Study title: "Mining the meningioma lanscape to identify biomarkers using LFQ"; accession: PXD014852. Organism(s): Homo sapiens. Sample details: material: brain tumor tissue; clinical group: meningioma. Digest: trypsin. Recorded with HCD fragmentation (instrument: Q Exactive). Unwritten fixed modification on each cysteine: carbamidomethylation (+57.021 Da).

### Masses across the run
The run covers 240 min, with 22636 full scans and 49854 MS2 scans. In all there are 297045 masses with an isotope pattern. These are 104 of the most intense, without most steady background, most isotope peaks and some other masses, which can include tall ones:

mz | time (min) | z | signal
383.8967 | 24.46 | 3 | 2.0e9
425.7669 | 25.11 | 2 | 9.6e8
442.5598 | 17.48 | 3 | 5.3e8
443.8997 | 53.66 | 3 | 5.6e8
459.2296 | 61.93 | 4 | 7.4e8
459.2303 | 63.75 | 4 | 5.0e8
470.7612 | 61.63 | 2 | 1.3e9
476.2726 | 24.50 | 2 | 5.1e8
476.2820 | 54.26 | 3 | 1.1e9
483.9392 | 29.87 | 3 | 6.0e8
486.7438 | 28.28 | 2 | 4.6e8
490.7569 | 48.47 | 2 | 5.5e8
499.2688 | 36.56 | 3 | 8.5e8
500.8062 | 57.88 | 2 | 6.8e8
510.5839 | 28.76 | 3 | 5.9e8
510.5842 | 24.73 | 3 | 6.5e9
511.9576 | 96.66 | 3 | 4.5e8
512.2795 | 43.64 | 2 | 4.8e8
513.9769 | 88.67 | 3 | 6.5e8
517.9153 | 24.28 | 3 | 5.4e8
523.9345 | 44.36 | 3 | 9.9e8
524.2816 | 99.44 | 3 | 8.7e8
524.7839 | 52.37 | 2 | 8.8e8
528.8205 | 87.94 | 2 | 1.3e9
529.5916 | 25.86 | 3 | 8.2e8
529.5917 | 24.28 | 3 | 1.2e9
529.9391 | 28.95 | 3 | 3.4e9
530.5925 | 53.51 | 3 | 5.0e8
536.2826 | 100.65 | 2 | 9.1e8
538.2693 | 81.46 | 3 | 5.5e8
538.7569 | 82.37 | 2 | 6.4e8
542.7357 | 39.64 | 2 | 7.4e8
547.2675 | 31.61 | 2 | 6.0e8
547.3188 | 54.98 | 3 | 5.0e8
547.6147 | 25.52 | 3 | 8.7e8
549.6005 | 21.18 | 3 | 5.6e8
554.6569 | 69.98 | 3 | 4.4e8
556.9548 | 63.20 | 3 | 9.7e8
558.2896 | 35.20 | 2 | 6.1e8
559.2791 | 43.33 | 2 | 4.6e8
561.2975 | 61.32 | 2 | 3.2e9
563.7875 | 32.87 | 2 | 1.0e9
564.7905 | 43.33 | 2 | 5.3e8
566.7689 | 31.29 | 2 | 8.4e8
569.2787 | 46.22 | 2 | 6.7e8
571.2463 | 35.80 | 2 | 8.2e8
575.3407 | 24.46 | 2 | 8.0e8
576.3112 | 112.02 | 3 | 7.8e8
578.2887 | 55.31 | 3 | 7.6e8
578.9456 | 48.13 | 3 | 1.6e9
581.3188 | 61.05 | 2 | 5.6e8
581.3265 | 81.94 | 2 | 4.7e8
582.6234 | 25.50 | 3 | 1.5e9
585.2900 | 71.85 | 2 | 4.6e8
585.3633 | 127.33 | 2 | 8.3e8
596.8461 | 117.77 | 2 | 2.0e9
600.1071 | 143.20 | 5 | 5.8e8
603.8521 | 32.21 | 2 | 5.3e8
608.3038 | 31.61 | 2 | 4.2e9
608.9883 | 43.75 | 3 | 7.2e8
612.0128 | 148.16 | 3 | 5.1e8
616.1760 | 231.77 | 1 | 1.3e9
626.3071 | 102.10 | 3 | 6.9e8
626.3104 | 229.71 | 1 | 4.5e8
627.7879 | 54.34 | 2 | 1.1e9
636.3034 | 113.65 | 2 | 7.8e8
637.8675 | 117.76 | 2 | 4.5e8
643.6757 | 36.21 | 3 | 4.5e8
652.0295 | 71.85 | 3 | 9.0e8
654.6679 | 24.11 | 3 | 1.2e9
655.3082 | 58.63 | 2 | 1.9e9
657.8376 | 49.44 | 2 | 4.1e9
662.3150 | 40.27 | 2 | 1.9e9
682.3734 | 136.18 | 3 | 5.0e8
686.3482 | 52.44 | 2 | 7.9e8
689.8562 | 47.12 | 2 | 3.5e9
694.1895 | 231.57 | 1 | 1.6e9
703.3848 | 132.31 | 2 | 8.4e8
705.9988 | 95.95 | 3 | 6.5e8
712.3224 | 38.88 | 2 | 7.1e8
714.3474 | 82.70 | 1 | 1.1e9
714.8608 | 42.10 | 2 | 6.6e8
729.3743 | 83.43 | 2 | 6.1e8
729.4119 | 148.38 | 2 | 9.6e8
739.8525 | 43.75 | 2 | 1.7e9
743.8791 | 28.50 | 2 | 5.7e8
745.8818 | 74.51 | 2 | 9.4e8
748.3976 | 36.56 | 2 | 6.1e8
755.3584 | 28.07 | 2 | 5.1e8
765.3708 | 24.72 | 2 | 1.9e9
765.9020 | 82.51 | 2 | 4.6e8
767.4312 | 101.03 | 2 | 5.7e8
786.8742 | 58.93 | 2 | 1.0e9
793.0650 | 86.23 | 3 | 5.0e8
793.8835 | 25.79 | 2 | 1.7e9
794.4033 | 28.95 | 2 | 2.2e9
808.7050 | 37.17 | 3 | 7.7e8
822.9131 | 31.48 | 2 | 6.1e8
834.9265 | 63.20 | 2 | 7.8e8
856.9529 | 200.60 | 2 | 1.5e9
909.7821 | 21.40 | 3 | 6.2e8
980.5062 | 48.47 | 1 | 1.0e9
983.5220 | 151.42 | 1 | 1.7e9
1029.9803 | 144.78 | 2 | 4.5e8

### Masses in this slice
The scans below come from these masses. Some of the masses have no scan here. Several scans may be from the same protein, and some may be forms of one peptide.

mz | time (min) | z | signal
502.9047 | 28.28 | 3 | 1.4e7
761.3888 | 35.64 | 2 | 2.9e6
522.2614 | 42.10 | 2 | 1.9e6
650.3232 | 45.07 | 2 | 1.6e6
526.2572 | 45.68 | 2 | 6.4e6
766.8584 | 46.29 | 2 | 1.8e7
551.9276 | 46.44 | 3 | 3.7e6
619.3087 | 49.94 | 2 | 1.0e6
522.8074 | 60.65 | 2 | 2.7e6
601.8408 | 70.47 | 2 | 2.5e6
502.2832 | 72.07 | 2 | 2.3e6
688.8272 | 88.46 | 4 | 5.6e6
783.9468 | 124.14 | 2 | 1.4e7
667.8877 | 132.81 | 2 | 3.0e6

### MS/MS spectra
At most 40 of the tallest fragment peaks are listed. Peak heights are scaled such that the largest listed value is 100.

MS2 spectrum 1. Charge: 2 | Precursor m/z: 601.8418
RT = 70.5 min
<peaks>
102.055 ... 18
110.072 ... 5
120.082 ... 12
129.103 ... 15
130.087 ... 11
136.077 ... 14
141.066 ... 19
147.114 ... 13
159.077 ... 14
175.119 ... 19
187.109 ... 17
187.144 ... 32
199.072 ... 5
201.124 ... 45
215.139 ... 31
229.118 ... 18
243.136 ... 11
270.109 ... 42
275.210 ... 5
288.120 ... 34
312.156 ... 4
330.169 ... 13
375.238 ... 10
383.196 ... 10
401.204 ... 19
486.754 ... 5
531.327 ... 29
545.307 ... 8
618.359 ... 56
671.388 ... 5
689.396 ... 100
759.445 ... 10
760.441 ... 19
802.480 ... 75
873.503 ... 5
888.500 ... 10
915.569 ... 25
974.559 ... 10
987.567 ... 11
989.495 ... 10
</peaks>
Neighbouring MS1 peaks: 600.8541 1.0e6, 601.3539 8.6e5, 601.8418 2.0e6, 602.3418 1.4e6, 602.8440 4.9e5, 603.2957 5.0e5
Annotated peaks: E immonium (102.06) | b2-H2O (141.07) | b2 (159.08) | y1 (175.12) | internal-LS (201.12) | internal-EL-CO (215.14) | internal-EL (243.14) | b3-H2O (270.11) | b3 (288.12) | internal-SEL-H2O (312.16) | internal-SEL (330.17) | y3 (375.24) | b4-H2O (383.20) | b4 (401.20) | y5 (531.33) | y6 (618.36) | y7-H2O (671.39) | y7 (689.40) | y8 (802.48) | y9 (915.57)
Likeliest peptide: ASELLASGVLSR
ID confidence: 0.99

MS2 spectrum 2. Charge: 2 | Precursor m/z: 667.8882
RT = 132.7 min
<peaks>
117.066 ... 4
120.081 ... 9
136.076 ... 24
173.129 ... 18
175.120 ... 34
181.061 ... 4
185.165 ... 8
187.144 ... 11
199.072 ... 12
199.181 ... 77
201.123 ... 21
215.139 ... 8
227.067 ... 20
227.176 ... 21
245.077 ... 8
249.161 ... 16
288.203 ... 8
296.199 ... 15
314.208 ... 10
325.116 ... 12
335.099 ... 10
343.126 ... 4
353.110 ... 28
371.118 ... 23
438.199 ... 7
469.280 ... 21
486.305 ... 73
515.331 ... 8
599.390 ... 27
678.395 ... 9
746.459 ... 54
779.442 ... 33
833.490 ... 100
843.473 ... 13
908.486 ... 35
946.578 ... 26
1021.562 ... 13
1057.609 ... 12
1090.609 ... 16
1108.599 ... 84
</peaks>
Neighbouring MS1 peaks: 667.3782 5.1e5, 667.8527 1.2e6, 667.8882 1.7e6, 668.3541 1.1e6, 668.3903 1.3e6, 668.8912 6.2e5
Annotated peaks: Y immonium (136.08) | internal-IS-CO (173.13) | y1 (175.12) | a2 (199.18) | internal-IS (201.12) | b2 (227.18) | y2 (288.20) | b3-H2O (296.20) | b3 (314.21) | y4 (515.33) | y5 (678.40) | y6 (779.44) | y7 (908.49) | y8 (1021.56) | y9 (1108.60)
Likeliest peptide: IISLETYNLLR
ID confidence: 0.99

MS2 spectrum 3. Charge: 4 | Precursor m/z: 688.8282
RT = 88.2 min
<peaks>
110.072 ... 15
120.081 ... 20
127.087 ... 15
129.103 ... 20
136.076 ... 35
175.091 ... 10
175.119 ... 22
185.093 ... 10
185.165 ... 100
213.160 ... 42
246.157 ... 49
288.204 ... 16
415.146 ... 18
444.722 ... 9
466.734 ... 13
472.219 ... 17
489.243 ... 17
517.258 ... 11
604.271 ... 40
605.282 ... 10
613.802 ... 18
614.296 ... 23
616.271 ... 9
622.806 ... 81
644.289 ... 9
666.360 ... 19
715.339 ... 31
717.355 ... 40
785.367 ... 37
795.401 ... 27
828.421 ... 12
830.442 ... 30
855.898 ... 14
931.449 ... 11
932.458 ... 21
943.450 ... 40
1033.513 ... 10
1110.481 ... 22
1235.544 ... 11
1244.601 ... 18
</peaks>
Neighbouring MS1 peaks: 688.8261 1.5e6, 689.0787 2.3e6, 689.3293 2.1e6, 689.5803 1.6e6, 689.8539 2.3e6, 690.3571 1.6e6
Annotated peaks: H immonium (110.07) | F immonium (120.08) | Y immonium (136.08) | y1 (175.12) | internal-PS (185.09) | a2 (185.17) | b2 (213.16) | internal-DPSD (415.15) | y7²⁺ (466.73) | y8²⁺ (517.26) | y10-H2O²⁺ (613.80) | y10-NH3²⁺ (614.30) | y10²⁺ (622.81) | internal-PSDDTK (644.29) | y5 (666.36) | y20³⁺ (785.37) | y6 (795.40) | y14²⁺ (855.90) | y7 (932.46) | y8 (1033.51) | y10 (1244.60)
Likeliest peptide: VLADPSDDTKGFFDPNTHENLTYR
ID confidence: 0.90
Probable second peptide in the scan: RAEDGSVIDYELIDQDAR, 3+, precursor 689.00. Ions: y2 (246.16) | b4 (472.22) | y4 (489.24) | y5 (604.27) | b6 (616.27) | b7 (715.34) | y6 (717.36) | b8 (828.42) | y7 (830.44) | b9 (943.45)

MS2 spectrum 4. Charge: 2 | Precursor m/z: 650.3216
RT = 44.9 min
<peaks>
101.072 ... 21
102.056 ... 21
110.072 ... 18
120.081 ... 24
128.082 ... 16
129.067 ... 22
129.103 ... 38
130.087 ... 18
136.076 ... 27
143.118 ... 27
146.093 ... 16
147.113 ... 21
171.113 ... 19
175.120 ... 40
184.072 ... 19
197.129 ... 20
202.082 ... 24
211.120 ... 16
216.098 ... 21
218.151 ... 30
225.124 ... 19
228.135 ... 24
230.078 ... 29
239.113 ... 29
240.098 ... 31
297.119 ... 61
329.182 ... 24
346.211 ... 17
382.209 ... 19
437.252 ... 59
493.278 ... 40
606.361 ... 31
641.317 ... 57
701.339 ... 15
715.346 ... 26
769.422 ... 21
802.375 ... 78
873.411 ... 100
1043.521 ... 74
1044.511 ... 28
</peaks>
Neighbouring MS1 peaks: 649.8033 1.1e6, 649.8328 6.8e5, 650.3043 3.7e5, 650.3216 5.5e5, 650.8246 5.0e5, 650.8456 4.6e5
Annotated peaks: a1 (101.07) | Y immonium (136.08) | internal-GL-CO (143.12) | internal-GL (171.11) | y1 (175.12) | b2-H2O (239.11) | b2-NH3 (240.10) | b3-NH3 (297.12) | internal-GLAS (329.18) | y3 (437.25) | parent-H2O²⁺ (641.32) | y5 (715.35) | y6 (802.38) | y7 (873.41) | y9 (1043.52)
Likeliest peptide: QQGLASYDYVR
ID confidence: 0.99

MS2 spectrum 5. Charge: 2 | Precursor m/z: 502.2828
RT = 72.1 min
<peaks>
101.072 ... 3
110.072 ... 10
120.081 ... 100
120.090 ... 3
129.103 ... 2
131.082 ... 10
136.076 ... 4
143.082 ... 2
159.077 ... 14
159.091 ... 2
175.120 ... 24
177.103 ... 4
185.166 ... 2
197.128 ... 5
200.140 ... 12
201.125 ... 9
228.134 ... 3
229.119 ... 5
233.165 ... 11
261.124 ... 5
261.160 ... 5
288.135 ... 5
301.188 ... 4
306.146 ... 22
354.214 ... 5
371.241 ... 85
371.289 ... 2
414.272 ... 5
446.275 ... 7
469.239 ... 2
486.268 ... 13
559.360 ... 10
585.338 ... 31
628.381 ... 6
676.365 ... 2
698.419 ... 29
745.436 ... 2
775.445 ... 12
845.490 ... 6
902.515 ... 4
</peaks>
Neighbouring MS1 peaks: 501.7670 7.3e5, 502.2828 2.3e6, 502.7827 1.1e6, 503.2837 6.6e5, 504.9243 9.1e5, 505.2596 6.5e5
Annotated peaks: F immonium (120.08) | a2 (131.08) | b2 (159.08) | y1 (175.12) | internal-PV (197.13) | internal-FL-CO (233.17) | internal-FL (261.16) | b3-H2O (288.14) | b3 (306.15) | y3-NH3 (354.21) | y3 (371.24) | y4-NH3 (469.24) | y4 (486.27) | y5 (585.34) | y6 (698.42) | y7 (845.49) | y8 (902.52)
Likeliest peptide: TGFLVDPVR
ID confidence: 0.99

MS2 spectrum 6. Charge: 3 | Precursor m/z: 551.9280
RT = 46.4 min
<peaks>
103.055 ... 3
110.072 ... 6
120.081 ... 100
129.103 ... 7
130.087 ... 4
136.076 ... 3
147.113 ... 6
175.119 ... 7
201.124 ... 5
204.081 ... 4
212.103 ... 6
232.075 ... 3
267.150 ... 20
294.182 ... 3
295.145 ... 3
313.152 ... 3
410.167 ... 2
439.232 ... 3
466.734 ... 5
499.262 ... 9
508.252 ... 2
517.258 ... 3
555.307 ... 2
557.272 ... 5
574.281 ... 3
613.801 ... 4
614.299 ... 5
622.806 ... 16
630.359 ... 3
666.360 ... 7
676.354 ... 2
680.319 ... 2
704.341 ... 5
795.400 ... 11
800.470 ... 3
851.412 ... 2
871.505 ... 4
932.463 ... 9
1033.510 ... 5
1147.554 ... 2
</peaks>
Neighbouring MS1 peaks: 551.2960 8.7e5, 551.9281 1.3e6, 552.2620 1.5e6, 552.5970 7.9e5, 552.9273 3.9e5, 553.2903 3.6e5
Compared with scan 3, the neutral mass is about 1098.52 Da lighter. Shared peaks include scan 3's y1, y5, y6, y7, y7²⁺, y8, y8²⁺ and y10²⁺.
Annotated peaks: H immonium (110.07) | F immonium (120.08) | Y immonium (136.08) | y1 (175.12) | internal-PN (212.10) | a2 (267.15) | b2 (295.15) | internal-PNT (313.15) | y3 (439.23) | y7²⁺ (466.73) | y8-H2O²⁺ (508.25) | y8²⁺ (517.26) | y9²⁺ (574.28) | y10-H2O²⁺ (613.80) | y10-NH3²⁺ (614.30) | y10²⁺ (622.81) | y5 (666.36) | y11²⁺ (680.32) | y6 (795.40) | y7 (932.46) | y8 (1033.51) | y9 (1147.55)
Likeliest peptide: FFDPNTHENLTYR
ID confidence: 0.99

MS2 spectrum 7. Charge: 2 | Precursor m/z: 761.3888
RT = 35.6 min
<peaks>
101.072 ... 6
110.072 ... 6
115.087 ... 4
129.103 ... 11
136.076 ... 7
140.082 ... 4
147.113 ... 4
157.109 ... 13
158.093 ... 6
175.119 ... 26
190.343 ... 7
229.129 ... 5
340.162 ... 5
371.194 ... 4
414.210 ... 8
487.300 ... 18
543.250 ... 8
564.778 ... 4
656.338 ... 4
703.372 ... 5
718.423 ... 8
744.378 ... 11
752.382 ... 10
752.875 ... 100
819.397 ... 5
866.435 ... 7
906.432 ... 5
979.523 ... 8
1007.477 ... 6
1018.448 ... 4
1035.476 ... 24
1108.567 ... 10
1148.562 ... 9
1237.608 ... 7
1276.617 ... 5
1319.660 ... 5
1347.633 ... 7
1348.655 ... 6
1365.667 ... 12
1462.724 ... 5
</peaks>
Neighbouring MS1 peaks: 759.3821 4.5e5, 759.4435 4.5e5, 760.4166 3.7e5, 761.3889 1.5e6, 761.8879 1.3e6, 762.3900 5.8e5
Annotated peaks: Q immonium (101.07) | Y immonium (136.08) | y1-H2O (157.11) | y1-NH3 (158.09) | y1 (175.12) | y2-NH3 (229.13) | internal-ELQ (371.19) | b3 (414.21) | y4 (487.30) | b4 (543.25) | b5 (656.34) | y6 (703.37) | parent-H2O²⁺ (752.38) | parent-NH3²⁺ (752.88) | b6 (819.40) | y7 (866.44) | b7 (906.43) | y8 (979.52) | a8 (1007.48) | b8-NH3 (1018.45) | b8 (1035.48) | y9 (1108.57) | b9 (1148.56) | y10 (1237.61) | b10 (1276.62) | y11-NH3 (1348.66) | y11 (1365.67)
Likeliest peptide: RQEELYSELQAR
ID confidence: 0.99

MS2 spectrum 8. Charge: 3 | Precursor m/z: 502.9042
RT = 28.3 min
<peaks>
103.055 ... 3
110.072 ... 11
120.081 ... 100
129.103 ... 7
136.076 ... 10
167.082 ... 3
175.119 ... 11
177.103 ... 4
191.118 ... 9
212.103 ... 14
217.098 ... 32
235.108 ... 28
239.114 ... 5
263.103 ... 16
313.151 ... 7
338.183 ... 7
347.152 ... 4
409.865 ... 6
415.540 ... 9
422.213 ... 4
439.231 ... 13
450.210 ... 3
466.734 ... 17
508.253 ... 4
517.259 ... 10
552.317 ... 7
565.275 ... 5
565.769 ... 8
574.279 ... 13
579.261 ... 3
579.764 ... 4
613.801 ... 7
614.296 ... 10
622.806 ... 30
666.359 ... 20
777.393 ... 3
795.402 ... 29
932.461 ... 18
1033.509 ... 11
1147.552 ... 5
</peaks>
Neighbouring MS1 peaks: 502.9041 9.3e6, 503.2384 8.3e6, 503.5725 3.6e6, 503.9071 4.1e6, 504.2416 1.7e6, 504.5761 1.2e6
Relative to scan 6, this peptide measures about 147.07 Da lighter. Shared peaks include that scan's y6, y7, y7²⁺, y8, y8²⁺, y9, y9²⁺ and y10²⁺.
Annotated peaks: H immonium (110.07) | F immonium (120.08) | Y immonium (136.08) | y1 (175.12) | internal-PN (212.10) | a2 (235.11) | internal-TH (239.11) | b2 (263.10) | internal-PNT (313.15) | y2 (338.18) | y10³⁺ (415.54) | y3 (439.23) | internal-PNTH (450.21) | y7²⁺ (466.73) | y8-H2O²⁺ (508.25) | y8²⁺ (517.26) | y4 (552.32) | y9-H2O²⁺ (565.28) | y9-NH3²⁺ (565.77) | y9²⁺ (574.28) | y10-H2O²⁺ (613.80) | y10-NH3²⁺ (614.30) | y10²⁺ (622.81) | y5 (666.36) | y6-H2O (777.39) | y6 (795.40) | y7 (932.46) | y8 (1033.51) | y9 (1147.55)
Likeliest peptide: FDPNTHENLTYR
ID confidence: 0.99

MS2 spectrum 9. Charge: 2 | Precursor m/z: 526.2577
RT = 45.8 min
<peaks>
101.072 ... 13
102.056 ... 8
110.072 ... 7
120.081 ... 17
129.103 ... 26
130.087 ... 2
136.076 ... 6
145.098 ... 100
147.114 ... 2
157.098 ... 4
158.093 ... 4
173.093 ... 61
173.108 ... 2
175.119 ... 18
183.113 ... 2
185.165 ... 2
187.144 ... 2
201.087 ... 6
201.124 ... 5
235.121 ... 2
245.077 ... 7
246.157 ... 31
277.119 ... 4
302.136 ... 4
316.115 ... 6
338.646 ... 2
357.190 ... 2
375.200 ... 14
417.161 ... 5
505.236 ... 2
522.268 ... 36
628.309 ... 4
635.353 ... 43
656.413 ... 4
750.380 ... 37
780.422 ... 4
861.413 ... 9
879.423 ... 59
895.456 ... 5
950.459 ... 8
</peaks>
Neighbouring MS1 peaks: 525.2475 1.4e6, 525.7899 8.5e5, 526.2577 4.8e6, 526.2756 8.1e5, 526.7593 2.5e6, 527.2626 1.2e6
Annotated peaks: E immonium (102.06) | F immonium (120.08) | a2 (145.10) | y1-NH3 (158.09) | b2 (173.09) | y1 (175.12) | internal-AE (201.09) | internal-ED (245.08) | y2 (246.16) | internal-FE (277.12) | b3 (302.14) | internal-AED (316.12) | y3-H2O (357.19) | y3 (375.20) | b4 (417.16) | y4 (522.27) | y5 (635.35) | y6 (750.38) | y7-H2O (861.41) | y7 (879.42) | y8 (950.46)
Likeliest peptide: TAEDLFEAR
ID confidence: 0.99

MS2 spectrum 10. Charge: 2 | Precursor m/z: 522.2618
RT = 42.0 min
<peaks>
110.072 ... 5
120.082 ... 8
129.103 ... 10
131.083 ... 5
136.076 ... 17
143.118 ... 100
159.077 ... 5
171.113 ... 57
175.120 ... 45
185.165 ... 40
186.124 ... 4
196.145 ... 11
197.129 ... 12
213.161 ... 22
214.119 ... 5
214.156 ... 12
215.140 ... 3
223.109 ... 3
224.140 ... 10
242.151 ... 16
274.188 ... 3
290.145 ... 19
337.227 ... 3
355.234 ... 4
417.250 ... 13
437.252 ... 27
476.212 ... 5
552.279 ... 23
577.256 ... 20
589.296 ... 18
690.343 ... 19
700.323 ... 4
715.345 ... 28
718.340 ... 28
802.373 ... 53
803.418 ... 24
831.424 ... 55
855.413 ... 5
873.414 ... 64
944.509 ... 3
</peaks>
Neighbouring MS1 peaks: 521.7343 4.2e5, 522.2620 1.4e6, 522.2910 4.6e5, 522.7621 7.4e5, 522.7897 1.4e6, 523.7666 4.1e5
Compared with scan 4, the neutral mass is about 256.12 Da lighter. The peaks in common include that scan's y1, y3, y5, y6 and y7.
Annotated peaks: internal-AS-CO (131.08) | Y immonium (136.08) | a2 (143.12) | internal-AS (159.08) | b2 (171.11) | y1 (175.12) | a3 (214.16) | b3-H2O (224.14) | b3 (242.15) | y2 (274.19) | y3 (437.25) | y4 (552.28) | y5 (715.35) | y6 (802.37) | y7 (873.41)
Likeliest peptide: GLASYDYVR
ID confidence: 0.99

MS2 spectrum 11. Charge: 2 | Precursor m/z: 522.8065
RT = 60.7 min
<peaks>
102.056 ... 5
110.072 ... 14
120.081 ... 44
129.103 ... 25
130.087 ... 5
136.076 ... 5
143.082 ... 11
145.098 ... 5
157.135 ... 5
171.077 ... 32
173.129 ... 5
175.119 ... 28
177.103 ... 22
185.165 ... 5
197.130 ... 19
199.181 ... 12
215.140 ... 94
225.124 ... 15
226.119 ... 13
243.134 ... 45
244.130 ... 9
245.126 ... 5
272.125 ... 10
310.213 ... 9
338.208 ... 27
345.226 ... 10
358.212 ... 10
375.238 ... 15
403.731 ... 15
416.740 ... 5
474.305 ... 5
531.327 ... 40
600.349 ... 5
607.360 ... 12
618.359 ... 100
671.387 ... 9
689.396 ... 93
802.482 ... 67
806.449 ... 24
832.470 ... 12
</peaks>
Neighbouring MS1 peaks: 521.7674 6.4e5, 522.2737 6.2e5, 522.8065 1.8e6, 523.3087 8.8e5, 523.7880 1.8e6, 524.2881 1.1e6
Compared with scan 1, the neutral mass is about 158.07 Da lighter. Recurring here: that scan's y1, y3, y5, y6, y7 and y8. Shifted by that mass: that scan's b4 to 243.13 (b2 here).
Annotated peaks: a1 (102.06) | y1 (175.12) | a2 (215.14) | b2-H2O (225.12) | internal-SGV-H2O (226.12) | b2 (243.13) | internal-SGV (244.13) | y2-NH3 (245.13) | b3-H2O (338.21) | y3-NH3 (358.21) | y3 (375.24) | y4 (474.31) | y5 (531.33) | y6-H2O (600.35) | y6 (618.36) | y7-H2O (671.39) | y7 (689.40) | y8 (802.48)
Likeliest peptide: ELLASGVLSR
ID confidence: 0.99

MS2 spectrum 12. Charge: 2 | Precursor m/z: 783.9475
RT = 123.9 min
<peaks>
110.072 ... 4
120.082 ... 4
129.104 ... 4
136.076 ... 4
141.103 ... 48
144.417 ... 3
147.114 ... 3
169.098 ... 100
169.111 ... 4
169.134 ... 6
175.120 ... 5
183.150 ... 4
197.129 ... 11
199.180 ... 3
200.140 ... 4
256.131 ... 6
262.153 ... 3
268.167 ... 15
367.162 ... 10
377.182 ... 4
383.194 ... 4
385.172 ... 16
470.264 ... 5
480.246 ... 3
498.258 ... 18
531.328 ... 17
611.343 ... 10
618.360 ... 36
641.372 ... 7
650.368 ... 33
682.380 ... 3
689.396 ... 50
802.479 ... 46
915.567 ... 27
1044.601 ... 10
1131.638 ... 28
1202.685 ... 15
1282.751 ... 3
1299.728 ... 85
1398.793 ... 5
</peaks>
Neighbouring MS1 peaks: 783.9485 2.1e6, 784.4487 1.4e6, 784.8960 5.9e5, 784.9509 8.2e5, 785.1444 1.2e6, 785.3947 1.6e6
Against scan 1, the neutral mass is about 364.21 Da heavier. Shared peaks include scan 1's y1, y5, y6, y7, y8 and y9.
Annotated peaks: a2 (141.10) | b2 (169.10) | internal-PV-CO (169.13) | y1 (175.12) | internal-PV (197.13) | internal-PAS (256.13) | y2 (262.15) | b3 (268.17) | internal-PASE (385.17) | internal-PASEL (498.26) | y5 (531.33) | internal-PASELL (611.34) | y6 (618.36) | y13-H2O²⁺ (641.37) | y13²⁺ (650.37) | y7 (689.40) | y8 (802.48) | y9 (915.57) | y10 (1044.60) | y11 (1131.64) | y12 (1202.69) | y13 (1299.73) | y14 (1398.79)
Likeliest peptide: APVPASELLASGVLSR
ID confidence: 0.99

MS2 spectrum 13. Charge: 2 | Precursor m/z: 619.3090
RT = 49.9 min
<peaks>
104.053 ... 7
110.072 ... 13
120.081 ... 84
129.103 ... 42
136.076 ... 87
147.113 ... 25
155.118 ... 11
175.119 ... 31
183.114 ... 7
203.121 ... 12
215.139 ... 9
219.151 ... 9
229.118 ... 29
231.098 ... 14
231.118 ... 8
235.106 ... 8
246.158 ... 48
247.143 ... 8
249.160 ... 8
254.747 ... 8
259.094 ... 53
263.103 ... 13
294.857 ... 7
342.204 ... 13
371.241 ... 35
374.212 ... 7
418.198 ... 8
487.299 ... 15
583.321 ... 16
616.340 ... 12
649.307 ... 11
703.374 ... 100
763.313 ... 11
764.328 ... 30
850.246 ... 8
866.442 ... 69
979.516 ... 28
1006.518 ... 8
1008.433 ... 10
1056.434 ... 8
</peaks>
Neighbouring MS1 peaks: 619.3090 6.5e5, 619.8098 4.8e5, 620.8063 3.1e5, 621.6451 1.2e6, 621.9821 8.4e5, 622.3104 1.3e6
Relative to scan 7, the neutral mass is about 284.16 Da lighter. The peaks in common include scan 7's y1, y4, y6, y7 and y8. Shifted by that mass: scan 7's b4 to 259.09 (b2 here).
Annotated peaks: Y immonium (136.08) | y1 (175.12) | a2 (231.10) | y2 (246.16) | b2 (259.09) | y3 (374.21) | y4 (487.30) | y5 (616.34) | y6 (703.37) | y7 (866.44) | y8 (979.52)
Likeliest peptide: EELYSELQAR
ID confidence: 0.99

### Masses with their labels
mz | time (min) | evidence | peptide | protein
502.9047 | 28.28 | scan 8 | FDPNTHENLTYR | PLEC
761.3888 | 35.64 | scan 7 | RQEELYSELQAR | PLEC
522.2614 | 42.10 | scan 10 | GLASYDYVR | PLEC
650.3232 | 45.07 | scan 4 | QQGLASYDYVR | PLEC
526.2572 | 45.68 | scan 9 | TAEDLFEAR | PLEC
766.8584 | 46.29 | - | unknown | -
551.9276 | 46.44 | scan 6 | FFDPNTHENLTYR | PLEC
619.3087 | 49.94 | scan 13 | EELYSELQAR | PLEC
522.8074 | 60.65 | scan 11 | ELLASGVLSR | PLEC
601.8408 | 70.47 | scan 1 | ASELLASGVLSR | PLEC
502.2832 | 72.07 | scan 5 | TGFLVDPVR | PLEC
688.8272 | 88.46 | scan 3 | VLADPSDDTKGFFDPNTHENLTYR | PLEC
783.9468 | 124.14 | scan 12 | APVPASELLASGVLSR | PLEC
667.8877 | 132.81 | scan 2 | IISLETYNLLR | PLEC

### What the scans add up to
- Scans 1, 2, 3, 4, 5, 6, 7, 8, 9, 10, 11, 12 and 13: 13 peptides of Plectin (PLEC, Q15149). These scans cover residues 3357-3368, 3447-3462, 3532-3540, 3638-3661, 3771-3781 and 3785-3804 of its 4684 residues.